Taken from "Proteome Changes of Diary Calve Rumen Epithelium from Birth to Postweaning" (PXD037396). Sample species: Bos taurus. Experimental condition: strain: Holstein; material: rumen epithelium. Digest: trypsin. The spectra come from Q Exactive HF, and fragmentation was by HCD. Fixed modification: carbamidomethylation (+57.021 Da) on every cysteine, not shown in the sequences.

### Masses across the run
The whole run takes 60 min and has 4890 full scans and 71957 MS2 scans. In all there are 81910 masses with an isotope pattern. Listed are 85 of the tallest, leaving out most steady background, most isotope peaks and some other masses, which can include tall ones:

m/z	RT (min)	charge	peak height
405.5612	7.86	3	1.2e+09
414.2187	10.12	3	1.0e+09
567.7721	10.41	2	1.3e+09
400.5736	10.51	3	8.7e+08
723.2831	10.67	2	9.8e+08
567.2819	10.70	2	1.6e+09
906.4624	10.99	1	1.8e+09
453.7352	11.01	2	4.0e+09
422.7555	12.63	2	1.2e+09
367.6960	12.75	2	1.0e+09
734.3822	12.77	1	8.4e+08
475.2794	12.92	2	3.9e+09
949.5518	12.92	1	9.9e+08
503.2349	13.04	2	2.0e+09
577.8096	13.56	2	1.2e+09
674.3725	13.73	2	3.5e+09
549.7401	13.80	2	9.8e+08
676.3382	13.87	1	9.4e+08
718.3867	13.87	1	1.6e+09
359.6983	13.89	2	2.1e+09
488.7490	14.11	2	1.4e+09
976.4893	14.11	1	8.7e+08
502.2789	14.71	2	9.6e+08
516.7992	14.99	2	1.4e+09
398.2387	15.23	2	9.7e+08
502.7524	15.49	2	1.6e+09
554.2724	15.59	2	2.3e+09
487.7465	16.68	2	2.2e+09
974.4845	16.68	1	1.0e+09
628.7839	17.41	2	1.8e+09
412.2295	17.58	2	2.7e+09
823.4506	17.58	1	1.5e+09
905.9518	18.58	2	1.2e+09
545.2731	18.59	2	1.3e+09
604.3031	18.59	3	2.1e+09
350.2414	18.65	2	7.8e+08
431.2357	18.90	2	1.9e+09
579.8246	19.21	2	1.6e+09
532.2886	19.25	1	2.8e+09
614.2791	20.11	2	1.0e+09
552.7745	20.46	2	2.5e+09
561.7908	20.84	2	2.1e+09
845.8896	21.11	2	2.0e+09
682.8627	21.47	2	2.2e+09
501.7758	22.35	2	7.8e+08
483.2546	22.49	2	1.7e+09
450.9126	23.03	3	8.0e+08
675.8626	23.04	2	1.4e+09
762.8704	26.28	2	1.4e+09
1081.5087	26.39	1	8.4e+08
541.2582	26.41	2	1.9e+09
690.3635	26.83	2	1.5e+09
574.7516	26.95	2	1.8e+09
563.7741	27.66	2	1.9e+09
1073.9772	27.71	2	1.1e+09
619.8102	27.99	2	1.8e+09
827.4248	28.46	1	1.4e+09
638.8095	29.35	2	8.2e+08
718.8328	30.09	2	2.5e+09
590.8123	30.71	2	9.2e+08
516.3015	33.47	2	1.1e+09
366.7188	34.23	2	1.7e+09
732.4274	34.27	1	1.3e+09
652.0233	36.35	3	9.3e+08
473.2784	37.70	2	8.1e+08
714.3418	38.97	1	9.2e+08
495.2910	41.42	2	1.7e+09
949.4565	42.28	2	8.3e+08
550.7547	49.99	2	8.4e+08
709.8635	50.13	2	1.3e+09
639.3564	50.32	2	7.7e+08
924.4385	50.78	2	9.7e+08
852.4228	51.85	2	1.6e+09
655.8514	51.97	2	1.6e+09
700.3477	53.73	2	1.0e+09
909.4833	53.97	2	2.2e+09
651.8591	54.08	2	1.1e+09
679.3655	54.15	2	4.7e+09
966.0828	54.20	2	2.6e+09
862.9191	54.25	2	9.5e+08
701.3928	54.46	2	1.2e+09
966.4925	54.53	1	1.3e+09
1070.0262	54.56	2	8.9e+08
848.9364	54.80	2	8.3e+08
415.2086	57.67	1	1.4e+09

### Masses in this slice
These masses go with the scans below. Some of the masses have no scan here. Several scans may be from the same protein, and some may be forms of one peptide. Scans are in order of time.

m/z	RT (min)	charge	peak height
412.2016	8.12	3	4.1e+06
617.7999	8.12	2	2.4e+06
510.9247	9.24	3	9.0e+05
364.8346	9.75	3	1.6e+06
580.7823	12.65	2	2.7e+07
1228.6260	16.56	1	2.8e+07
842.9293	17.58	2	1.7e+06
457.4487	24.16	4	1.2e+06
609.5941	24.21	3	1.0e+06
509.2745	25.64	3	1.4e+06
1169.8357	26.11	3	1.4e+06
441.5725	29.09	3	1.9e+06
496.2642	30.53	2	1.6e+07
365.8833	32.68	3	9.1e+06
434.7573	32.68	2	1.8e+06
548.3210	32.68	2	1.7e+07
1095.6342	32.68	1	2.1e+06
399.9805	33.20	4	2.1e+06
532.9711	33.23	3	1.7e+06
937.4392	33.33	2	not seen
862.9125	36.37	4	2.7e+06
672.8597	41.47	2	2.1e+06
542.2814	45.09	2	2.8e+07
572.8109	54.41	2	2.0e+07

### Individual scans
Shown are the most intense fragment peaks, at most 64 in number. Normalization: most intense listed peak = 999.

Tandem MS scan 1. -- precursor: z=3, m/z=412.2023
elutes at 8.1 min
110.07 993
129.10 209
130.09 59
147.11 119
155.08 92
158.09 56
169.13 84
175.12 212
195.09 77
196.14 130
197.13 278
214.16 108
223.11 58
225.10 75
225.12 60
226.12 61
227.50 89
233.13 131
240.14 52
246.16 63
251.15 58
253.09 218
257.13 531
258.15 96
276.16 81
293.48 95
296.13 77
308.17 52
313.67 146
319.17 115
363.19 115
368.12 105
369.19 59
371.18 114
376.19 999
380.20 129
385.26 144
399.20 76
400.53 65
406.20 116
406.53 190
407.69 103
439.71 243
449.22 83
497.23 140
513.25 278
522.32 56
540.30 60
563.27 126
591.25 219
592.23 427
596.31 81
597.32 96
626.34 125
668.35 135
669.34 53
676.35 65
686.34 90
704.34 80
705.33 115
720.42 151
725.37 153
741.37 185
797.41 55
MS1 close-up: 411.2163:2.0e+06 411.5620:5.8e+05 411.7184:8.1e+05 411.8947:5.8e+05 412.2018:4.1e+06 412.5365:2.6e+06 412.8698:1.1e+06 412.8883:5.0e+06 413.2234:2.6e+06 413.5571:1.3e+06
What each peak is:
175.12  y(1)
319.17  y(3)
376.19  y(4)
513.25  y(5)
257.13  y(5)²⁺
626.34  y(6)
313.67  y(6)²⁺
741.37  y(7)
371.18  y(7)²⁺
439.71  y(8)²⁺
293.48  y(8)³⁺
497.23  y(9)²⁺
158.09  y(1)-NH3
225.12  b(2)-NH3
591.25  b(5)-H2O
592.23  b(5)-NH3
296.13  b(5)-H2O²⁺
704.34  b(6)-H2O
705.33  b(6)-NH3
214.16  a(2)
406.20  p-H2O³⁺
406.53  p-NH3³⁺
195.09  int(HG)
225.10  int(DH-CO)
251.15  int(LH)
253.09  int(DH)
308.17  int(LHG)
368.12  int(DHD)
110.07  imm(H)
Best hit: QLDHDLHGSGR
P(correct): 0.99
Protein: Bcl-2/adenovirus E1B 19 kDa-interacting protein 2-like protein (BNIPL, Q17QP4)

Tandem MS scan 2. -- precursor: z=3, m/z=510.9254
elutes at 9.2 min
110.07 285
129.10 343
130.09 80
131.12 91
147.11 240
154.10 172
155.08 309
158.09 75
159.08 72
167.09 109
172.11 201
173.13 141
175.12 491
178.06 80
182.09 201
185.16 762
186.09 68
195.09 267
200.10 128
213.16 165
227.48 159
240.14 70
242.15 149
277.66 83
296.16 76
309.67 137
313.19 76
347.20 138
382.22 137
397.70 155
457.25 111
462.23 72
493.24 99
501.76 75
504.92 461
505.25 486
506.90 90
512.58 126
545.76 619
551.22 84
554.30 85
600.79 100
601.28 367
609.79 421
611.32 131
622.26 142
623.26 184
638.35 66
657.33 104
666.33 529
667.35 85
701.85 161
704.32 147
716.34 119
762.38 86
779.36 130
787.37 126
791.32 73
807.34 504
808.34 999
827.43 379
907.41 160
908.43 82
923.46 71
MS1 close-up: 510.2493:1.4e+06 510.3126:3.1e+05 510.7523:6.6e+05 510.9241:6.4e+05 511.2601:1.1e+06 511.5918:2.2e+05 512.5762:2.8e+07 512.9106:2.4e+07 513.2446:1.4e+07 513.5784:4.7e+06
What each peak is:
175.12  y(1)
347.20  y(3)
462.23  y(4)
309.67  y(5)²⁺
545.76  y(10)²⁺
609.79  y(11)²⁺
666.33  y(12)²⁺
701.85  y(13)²⁺
200.10  b(2)
313.19  b(3)
158.09  y(1)-NH3
787.37  y(7)-NH3
600.79  y(11)-H2O²⁺
601.28  y(11)-NH3²⁺
657.33  y(12)-H2O²⁺
182.09  b(2)-H2O
296.16  b(3)-NH3
172.11  a(2)
504.92  p-H2O³⁺
505.25  p-H2O³⁺ iso1
Best hit: QALQASQADRDTAR
P(correct): 0.99
Protein: Cingulin (CGN, F1MYN2)

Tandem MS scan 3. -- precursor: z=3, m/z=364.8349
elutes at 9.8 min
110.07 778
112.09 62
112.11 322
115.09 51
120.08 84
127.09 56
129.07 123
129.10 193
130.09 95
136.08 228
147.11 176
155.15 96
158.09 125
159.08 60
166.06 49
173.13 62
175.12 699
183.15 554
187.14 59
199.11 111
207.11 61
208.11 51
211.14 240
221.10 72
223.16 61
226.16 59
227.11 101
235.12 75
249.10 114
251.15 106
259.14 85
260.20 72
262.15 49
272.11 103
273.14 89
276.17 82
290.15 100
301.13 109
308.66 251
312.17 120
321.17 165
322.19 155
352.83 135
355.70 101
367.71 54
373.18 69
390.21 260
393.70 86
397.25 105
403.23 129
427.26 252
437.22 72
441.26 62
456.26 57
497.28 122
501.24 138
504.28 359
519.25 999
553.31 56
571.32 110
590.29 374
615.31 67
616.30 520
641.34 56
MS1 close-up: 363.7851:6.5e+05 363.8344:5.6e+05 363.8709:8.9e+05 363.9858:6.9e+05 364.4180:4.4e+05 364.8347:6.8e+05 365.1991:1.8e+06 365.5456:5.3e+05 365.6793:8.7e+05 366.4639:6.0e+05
What each peak is:
175.12  y(1)
290.15  y(2)
403.23  y(3)
504.28  y(4)
641.34  y(5)
321.17  y(5)²⁺
158.09  y(1)-NH3
312.17  y(5)-H2O²⁺
393.70  y(6)-H2O²⁺
110.07  imm(H)
112.09  imm(R-NH3)
136.08  imm(Y)
Best hit: QCYHTLDR
P(correct): 0.99
Protein: Bcl-2/adenovirus E1B 19 kDa-interacting protein 2-like protein (BNIPL, Q17QP4)

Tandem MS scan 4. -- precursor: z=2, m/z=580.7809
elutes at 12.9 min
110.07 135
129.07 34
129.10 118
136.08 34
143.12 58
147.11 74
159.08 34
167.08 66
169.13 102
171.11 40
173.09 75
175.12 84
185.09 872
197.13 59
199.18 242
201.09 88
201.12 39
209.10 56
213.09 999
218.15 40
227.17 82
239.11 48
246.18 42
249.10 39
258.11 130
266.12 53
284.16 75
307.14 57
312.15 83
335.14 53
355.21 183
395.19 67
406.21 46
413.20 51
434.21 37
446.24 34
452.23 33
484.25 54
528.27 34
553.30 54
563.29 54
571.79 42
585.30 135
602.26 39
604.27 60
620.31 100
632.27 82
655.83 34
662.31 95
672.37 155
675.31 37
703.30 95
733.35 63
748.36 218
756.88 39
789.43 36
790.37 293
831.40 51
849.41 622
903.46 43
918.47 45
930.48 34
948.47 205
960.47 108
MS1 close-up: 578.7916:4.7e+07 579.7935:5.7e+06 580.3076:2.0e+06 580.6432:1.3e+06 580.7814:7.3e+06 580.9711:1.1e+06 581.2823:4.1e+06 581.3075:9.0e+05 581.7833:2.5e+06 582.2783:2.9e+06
What each peak is:
175.12  y(1)
446.24  y(4)
662.31  y(6)
733.35  y(7)
790.37  y(8)
903.46  y(9)
452.23  y(9)²⁺
960.47  y(10)
201.09  b(2)
258.11  b(3)
173.09  a(2)
Best hit: AEGLGASEAAER
P(correct): 0.99
Protein: Bcl-2/adenovirus E1B 19 kDa-interacting protein 2-like protein (BNIPL, Q17QP4)

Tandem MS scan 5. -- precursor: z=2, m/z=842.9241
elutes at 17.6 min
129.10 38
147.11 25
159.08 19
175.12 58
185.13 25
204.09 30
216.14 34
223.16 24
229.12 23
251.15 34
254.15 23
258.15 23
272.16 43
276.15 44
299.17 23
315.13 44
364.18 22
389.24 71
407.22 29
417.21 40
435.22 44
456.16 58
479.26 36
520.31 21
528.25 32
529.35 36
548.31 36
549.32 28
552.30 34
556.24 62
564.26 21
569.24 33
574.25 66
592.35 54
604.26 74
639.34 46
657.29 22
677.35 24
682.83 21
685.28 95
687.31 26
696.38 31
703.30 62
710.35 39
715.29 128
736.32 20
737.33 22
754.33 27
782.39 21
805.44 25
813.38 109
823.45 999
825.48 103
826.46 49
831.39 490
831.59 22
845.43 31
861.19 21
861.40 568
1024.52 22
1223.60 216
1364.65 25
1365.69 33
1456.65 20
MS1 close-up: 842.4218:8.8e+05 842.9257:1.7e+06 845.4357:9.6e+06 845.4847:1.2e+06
What each peak is:
175.12  y(1)
1223.60  y(12)
159.08  b(2)
315.13  b(4)-H2O
Best hit: TGSSKPSAQSSLGSFSR with an M+1 precursor
P(correct): 0.25
Protein: Cingulin (CGN, F1MYN2), if the peptide is right

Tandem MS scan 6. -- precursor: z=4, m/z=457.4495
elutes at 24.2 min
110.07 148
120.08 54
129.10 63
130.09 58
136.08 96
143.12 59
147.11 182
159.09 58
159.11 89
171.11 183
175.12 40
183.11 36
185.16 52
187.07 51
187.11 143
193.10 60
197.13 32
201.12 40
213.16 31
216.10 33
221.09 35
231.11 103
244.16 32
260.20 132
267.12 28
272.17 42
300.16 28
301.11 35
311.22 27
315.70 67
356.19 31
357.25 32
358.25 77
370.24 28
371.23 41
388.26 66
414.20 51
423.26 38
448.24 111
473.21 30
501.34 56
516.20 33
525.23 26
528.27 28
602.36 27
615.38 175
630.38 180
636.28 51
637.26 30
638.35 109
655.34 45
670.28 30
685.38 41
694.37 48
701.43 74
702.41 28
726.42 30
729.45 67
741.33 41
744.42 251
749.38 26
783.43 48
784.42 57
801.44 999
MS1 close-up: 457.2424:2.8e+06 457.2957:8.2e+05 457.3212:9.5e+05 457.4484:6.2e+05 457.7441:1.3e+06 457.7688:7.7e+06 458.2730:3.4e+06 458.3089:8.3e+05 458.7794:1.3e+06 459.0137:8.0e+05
What each peak is:
175.12  y(1)
670.28  y(6)
741.33  y(7)
171.11  b(2)
143.12  a(2)
110.07  imm(H)
159.09  imm(W)
Best hit: LGHSCMWDVAGEDGHR
P(correct): 0.90
Protein: Bcl-2/adenovirus E1B 19 kDa-interacting protein 2-like protein (BNIPL, Q17QP4)
Apparently also in the isolation window: LGENLQLK (2+), giving y(1) 147.11, y(2) 260.20, b(3) 300.16, y(3) 388.26, b(4) 414.20, y(4) 501.34, y(5) 615.38, b(6) 655.34, y(6) 744.42, y(7) 801.44

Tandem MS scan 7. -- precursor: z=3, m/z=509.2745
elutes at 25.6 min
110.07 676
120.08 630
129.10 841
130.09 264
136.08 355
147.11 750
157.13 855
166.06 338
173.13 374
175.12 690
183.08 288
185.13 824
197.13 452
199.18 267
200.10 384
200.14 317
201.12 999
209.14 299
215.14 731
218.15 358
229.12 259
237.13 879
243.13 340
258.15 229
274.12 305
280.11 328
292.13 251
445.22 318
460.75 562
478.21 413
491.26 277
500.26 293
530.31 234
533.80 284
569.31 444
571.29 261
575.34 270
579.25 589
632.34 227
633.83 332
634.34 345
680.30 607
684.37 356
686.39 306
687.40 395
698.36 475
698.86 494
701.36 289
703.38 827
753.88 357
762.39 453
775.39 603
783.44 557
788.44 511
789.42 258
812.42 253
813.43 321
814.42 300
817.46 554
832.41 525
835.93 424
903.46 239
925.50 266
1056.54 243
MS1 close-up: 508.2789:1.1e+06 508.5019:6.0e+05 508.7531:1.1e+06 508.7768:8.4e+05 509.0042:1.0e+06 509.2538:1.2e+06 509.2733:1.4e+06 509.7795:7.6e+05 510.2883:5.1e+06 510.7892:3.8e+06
What each peak is:
147.11  y(1)
569.31  y(5)
812.42  y(7)
925.50  y(8)
1056.54  y(9)
243.13  b(2)
129.10  y(1)-H2O
130.09  y(1)-NH3
633.83  y(11)-NH3²⁺
698.36  y(12)-NH3²⁺
215.14  a(2)
110.07  imm(H)
634.34  y(11)-NH3²⁺ iso1
698.86  y(12)-NH3²⁺ iso1
Best hit: LENLMLDKDGHIK
P(correct): 0.99
Protein: non-specific serine/threonine protein kinase (AKT2, A0A3Q1MQ45)

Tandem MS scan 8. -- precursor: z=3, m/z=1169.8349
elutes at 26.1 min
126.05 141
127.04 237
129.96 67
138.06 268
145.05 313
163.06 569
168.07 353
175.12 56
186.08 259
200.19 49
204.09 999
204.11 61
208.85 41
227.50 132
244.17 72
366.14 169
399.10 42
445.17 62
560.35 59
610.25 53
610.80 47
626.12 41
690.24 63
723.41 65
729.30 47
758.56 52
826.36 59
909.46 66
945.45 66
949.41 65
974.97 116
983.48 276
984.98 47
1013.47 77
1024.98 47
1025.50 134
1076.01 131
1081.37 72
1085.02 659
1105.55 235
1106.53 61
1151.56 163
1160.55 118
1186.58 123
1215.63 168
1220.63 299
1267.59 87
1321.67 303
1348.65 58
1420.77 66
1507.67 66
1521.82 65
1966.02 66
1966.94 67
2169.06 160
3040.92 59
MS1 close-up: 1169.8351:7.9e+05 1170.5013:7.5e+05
What each peak is:
244.17  y(2)
560.35  y(5)
723.41  y(6)
1220.63  y(10)
1321.67  y(11)
1420.77  y(12)
1521.82  y(13)
445.17  b(4)
1507.67  b(13)
1105.55  y(9)-H2O
729.30  b(7)-NH3
826.36  b(8)-NH3
138.06  oxonium HexNAc fragment
168.07  oxonium HexNAc-2H2O
186.08  oxonium HexNAc-H2O
204.09  oxonium HexNAc
366.14  oxonium HexHexNAc
983.48  Y0²⁺
1085.02  Y1²⁺
1186.58  Y2²⁺
1267.59  Y3²⁺
2169.06  Y1
Best hit: SQN[Glycan:HexNAc2Hex7]DTVTPDVWYTSKPK with an M+1 precursor
P(correct): 0.90
Protein: Alpha-L-fucosidase (FUCA2, F1N5H2)

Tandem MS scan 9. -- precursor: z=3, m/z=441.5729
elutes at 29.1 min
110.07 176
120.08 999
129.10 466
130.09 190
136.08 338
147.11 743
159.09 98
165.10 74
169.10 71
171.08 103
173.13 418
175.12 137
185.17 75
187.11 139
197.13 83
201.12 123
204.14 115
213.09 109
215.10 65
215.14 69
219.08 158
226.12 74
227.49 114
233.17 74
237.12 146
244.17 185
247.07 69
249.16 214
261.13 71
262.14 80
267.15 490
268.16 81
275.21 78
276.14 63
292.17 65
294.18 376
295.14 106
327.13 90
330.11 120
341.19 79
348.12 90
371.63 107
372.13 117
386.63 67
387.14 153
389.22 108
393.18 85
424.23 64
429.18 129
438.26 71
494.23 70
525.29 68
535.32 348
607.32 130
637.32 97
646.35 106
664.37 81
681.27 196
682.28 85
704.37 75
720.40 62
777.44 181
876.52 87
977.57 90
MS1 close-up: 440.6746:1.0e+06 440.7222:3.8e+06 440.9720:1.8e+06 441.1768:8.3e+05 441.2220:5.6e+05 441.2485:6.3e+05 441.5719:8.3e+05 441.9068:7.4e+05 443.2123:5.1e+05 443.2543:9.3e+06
What each peak is:
147.11  y(1)
275.21  y(2)
438.26  y(3)
535.32  y(4)
664.37  y(5)
777.44  y(6)
876.52  y(7)
977.57  y(8)
215.10  b(2)
129.10  y(1)-H2O
130.09  y(1)-NH3
646.35  y(5)-H2O
429.18  b(4)-H2O
187.11  a(2)
330.11  int(DMT-H2O)
348.12  int(DMT)
389.22  int(PYK)
136.08  imm(Y)
Best hit: VDMTVIEPYKK
P(correct): 0.99
Protein: Bcl-2/adenovirus E1B 19 kDa-interacting protein 2-like protein (BNIPL, Q17QP4)

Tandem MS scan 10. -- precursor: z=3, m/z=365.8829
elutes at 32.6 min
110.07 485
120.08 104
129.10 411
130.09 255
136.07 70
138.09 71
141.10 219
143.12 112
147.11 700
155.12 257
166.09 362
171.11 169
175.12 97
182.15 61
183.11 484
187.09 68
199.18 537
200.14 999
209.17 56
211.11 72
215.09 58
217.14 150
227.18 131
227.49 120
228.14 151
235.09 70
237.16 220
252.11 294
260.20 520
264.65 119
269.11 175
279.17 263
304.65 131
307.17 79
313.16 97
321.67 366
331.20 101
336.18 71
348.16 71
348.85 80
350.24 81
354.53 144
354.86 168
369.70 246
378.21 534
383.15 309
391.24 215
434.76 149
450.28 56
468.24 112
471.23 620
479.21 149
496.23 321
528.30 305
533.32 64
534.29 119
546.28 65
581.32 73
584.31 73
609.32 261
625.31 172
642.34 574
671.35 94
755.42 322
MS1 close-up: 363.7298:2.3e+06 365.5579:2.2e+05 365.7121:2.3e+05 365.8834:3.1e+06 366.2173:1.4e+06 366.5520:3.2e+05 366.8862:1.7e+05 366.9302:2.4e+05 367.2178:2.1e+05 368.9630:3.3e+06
What each peak is:
147.11  y(1)
260.20  y(2)
391.24  y(3)
528.30  y(4)
264.65  y(4)²⁺
642.34  y(5)
321.67  y(5)²⁺
755.42  y(6)
378.21  y(6)²⁺
434.76  y(7)²⁺
228.14  b(2)
129.10  y(1)-H2O
130.09  y(1)-NH3
625.31  y(5)-NH3
313.16  y(5)-NH3²⁺
369.70  y(6)-NH3²⁺
211.11  b(2)-NH3
200.14  a(2)
199.18  int(LL-CO)
227.18  int(LL)
252.11  int(NH)
269.11  int(HM)
383.15  int(NHM)
496.23  int(LNHM)
110.07  imm(H)
Best hit: NLLLNHMIK
P(correct): 0.99
Protein: Transforming growth factor-beta-induced protein ig-h3 (TGFBI, P55906)

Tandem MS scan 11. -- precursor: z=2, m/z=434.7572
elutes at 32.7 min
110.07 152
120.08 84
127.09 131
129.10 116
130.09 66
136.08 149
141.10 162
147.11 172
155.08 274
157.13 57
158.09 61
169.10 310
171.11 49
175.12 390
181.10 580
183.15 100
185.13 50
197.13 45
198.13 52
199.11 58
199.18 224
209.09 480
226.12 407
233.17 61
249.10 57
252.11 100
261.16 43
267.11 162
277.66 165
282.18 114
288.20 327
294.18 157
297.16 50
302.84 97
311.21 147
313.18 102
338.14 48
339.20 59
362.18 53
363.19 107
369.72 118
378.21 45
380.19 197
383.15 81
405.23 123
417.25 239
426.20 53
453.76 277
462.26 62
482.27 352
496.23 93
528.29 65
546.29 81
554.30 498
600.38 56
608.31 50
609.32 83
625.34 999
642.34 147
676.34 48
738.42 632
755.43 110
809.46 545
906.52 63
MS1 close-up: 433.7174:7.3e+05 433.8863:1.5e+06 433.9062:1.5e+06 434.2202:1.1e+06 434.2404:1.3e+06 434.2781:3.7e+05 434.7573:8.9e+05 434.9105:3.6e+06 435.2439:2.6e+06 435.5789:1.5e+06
Relative to scan 10, this peptide measures about 227.13 Da lighter. The two peak together, so the shorter may have broken off the longer in the ion source. The peaks in common include that scan's y(1), y(4), y(5), y(6) and y(6)²⁺.
What each peak is:
147.11  y(1)
528.29  y(4)
642.34  y(5)
755.43  y(6)
378.21  y(6)²⁺
609.32  b(5)
129.10  y(1)-H2O
130.09  y(1)-NH3
199.18  a(2)
110.07  imm(H)
Best hit: LLNHMIK
P(correct): 0.75
Protein: Transforming growth factor-beta-induced protein ig-h3 (TGFBI, P55906), if the peptide is right

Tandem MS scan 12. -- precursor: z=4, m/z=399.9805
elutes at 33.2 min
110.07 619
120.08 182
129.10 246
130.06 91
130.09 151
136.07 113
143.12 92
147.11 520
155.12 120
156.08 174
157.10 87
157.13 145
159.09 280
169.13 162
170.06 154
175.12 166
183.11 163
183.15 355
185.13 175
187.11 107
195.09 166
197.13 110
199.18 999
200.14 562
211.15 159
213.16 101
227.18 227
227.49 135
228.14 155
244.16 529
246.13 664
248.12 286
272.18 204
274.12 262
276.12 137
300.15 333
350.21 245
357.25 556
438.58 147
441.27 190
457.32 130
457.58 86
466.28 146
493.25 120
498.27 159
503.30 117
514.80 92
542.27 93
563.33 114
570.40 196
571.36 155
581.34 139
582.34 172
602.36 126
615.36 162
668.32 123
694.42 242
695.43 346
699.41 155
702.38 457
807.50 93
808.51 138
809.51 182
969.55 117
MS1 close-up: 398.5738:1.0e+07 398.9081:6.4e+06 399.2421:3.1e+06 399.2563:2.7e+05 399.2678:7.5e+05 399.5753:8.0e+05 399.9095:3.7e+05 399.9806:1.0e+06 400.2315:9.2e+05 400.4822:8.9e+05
What each peak is:
147.11  y(1)
357.25  y(3)
438.58  y(11)³⁺
457.58  y(12)³⁺
227.18  b(2)
129.10  y(1)-H2O
130.09  y(1)-NH3
441.27  y(4)-NH3
199.18  a(2)
110.07  imm(H)
159.09  imm(W)
Best hit: LLGHGQPLHWTPLK
P(correct): 0.90
Protein: Alpha-L-fucosidase (FUCA2, F1N5H2)

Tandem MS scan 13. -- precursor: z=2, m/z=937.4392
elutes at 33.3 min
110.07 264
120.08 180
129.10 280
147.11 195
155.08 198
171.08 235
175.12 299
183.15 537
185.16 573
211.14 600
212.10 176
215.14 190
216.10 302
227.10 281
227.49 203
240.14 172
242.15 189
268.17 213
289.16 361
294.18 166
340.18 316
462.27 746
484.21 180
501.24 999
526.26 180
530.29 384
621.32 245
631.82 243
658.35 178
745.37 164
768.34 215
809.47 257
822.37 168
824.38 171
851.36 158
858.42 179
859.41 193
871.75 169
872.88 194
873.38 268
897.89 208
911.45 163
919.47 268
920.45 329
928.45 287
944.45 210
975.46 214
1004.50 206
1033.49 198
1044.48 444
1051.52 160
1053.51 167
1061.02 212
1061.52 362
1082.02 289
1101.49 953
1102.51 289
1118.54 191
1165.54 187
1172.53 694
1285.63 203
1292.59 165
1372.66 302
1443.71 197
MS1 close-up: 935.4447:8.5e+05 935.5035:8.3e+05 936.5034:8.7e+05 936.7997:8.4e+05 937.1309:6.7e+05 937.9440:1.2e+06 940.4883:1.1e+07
What each peak is:
175.12  y(1)
289.16  y(2)
501.24  y(4)
1044.48  y(9)
1101.49  y(10)
1172.53  y(11)
1285.63  y(12)
1372.66  y(13)
1443.71  y(14)
216.10  b(2)
484.21  b(5)-H2O
928.45  p-H2O²⁺
242.15  int(LAG)
Best hit: SQSQASLAGPSLMDPDNR
P(correct): 0.99
Protein: Cingulin (CGN, F1MYN2)

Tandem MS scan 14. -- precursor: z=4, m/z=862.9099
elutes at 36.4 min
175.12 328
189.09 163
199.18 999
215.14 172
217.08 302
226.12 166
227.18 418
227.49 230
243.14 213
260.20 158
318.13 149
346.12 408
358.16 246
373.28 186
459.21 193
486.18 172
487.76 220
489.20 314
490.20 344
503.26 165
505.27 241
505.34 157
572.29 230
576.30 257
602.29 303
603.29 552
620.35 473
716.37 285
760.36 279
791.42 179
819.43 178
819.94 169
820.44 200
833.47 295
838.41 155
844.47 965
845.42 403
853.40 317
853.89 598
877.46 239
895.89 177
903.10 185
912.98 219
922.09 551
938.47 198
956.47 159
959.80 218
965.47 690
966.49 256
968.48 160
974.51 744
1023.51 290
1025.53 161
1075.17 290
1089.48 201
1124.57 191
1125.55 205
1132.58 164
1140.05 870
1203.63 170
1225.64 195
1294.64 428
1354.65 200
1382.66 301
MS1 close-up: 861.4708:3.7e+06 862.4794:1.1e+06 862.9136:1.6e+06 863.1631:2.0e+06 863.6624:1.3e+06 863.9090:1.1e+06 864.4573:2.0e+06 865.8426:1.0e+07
What each peak is:
175.12  y(1)
505.27  y(4)
576.30  y(5)
877.46  y(8)
974.51  y(9)
487.76  y(9)²⁺
1132.58  y(11)
1203.63  y(12)
965.47  y(18)²⁺
1140.05  y(21)²⁺
903.10  y(25)³⁺
1382.66  y(26)²⁺
922.09  y(26)³⁺
959.80  y(27)³⁺
227.18  b(2)
572.29  b(5)
760.36  b(14)²⁺
956.47  y(18)-H2O²⁺
199.18  a(2)
346.12  int(SEE)
459.21  int(LSEE)
Best hit: LLSEEIGPSEDPHDPERDTQAGTPSTLALCGR
P(correct): 0.90
Protein: Bcl-2/adenovirus E1B 19 kDa-interacting protein 2-like protein (BNIPL, Q17QP4)

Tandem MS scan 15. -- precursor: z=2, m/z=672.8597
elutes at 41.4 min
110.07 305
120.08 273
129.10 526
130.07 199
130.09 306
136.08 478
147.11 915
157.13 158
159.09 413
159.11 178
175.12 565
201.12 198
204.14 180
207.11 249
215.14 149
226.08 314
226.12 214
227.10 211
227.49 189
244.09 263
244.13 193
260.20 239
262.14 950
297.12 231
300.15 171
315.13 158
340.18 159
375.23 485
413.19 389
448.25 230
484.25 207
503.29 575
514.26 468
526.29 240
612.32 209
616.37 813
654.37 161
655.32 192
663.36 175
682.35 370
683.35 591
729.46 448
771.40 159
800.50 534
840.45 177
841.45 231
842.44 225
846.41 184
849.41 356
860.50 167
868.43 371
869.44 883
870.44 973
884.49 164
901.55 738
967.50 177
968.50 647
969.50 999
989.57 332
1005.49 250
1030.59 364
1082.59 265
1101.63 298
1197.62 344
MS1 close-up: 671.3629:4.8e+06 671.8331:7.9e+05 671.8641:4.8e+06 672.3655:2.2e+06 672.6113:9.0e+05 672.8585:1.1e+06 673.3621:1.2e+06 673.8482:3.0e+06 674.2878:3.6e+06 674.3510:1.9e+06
What each peak is:
175.12  y(1)
503.29  y(5)
616.37  y(6)
729.46  y(7)
800.50  y(8)
901.55  y(9)
1030.59  y(10)
1101.63  y(11)
244.09  b(2)
315.13  b(3)
226.08  b(2)-H2O
297.12  b(3)-H2O
Best hit: ENAETAILGASLR
P(correct): 0.99
Protein: Bcl-2/adenovirus E1B 19 kDa-interacting protein 2-like protein (BNIPL, Q17QP4)

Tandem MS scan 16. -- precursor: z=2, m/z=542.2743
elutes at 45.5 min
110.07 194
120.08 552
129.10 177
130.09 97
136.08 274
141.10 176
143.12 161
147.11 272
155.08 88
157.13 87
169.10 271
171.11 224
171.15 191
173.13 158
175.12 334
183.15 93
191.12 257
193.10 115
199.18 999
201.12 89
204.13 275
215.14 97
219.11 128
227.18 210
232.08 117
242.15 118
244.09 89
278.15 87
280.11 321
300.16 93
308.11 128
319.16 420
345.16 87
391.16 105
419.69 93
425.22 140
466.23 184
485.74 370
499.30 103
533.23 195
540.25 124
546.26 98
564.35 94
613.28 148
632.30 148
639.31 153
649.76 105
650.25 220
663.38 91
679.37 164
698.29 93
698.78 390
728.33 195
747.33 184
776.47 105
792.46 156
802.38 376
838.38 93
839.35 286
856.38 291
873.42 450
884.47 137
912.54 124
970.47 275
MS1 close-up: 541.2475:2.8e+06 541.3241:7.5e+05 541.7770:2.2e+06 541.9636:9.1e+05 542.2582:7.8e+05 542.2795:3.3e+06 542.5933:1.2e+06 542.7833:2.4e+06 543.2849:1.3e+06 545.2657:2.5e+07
What each peak is:
147.11  y(1)
278.15  y(2)
425.22  y(3)
540.25  y(4)
639.31  y(5)
802.38  y(6)
873.42  y(7)
970.47  y(8)
485.74  y(8)²⁺
129.10  y(1)-H2O
130.09  y(1)-NH3
856.38  y(7)-NH3
183.15  a(2)
546.26  int(PAYVD)
120.08  imm(F)
136.08  imm(Y)
Best hit: IPAYVDFMK
P(correct): 0.90
Protein: Alpha-L-fucosidase (FUCA2, F1N5H2)

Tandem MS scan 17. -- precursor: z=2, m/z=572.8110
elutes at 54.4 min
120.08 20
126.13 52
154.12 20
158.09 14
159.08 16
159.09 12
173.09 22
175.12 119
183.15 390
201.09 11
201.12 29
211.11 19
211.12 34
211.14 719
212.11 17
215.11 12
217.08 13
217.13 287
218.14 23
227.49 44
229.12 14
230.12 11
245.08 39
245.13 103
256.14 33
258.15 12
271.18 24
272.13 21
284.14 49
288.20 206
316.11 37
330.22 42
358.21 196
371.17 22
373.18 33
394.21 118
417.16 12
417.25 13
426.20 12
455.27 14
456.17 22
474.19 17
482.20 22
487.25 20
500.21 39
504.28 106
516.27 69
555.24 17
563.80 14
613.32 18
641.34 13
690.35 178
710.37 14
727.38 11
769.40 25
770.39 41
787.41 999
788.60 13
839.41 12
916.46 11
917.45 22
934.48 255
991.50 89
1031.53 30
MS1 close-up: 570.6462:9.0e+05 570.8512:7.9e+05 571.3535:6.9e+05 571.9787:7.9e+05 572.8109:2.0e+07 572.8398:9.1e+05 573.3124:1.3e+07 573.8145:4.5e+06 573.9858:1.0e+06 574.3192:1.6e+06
What each peak is:
175.12  y(1)
288.20  y(2)
417.25  y(3)
934.48  y(7)
1031.53  y(8)
516.27  y(8)²⁺
211.14  b(2)
158.09  y(1)-NH3
271.18  y(2)-NH3
916.46  y(7)-H2O
917.45  y(7)-NH3
710.37  b(6)-H2O
839.41  b(7)-H2O
183.15  a(2)
563.80  p-H2O²⁺
Best hit: LPTMERELR
P(correct): 0.98
Protein: Mitotic spindle assembly checkpoint protein MAD1 (MAD1L1, A0A3Q1MWV1)

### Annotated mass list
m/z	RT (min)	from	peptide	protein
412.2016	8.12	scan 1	QLDHDLHGSGR	BNIPL
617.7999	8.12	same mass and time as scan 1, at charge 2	QLDHDLHGSGR	BNIPL
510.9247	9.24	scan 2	QALQASQADRDTAR	CGN
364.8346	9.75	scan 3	QCYHTLDR	BNIPL
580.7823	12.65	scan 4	AEGLGASEAAER	BNIPL
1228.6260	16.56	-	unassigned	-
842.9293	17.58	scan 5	TGSSKPSAQSSLGSFSR with an M+1 precursor (only a guess)	CGN, if the peptide is right
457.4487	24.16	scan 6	LGHSCMWDVAGEDGHR	BNIPL
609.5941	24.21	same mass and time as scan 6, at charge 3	LGHSCMWDVAGEDGHR	BNIPL
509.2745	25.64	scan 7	LENLMLDKDGHIK	AKT2
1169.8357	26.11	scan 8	SQN[Glycan:HexNAc2Hex7]DTVTPDVWYTSKPK with an M+1 precursor	FUCA2
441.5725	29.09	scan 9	VDMTVIEPYKK	BNIPL
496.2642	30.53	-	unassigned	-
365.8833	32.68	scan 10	NLLLNHMIK	TGFBI
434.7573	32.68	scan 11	LLNHMIK (uncertain)	TGFBI, if the peptide is right
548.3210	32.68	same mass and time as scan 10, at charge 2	NLLLNHMIK	TGFBI
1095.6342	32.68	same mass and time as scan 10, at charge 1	NLLLNHMIK	TGFBI
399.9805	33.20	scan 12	LLGHGQPLHWTPLK	FUCA2
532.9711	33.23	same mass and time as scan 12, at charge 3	LLGHGQPLHWTPLK	FUCA2
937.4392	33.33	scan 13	SQSQASLAGPSLMDPDNR	CGN
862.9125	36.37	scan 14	LLSEEIGPSEDPHDPERDTQAGTPSTLALCGR	BNIPL
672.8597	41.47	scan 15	ENAETAILGASLR	BNIPL
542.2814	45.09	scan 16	IPAYVDFMK	FUCA2
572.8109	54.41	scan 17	LPTMERELR	MAD1L1

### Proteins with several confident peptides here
- Scans 1, 3, 4, 6, 9, 14 and 15: 7 peptides of Bcl-2/adenovirus E1B 19 kDa-interacting protein 2-like protein (BNIPL, Q17QP4). These scans cover residues 18-30, 48-79, 149-176, 189-199, 275-282 and 345-355 of its 356 residues.
- Scans 2 and 13: 2 peptides of Cingulin (CGN, F1MYN2). These scans cover residues 150-167 and 926-939 of its 1209 residues. Scan 5 may belong here too.
- Scans 8, 12 and 16: 3 peptides of Alpha-L-fucosidase (FUCA2, F1N5H2). These scans cover residues 81-89, 373-389 and 422-435 of its 465 residues.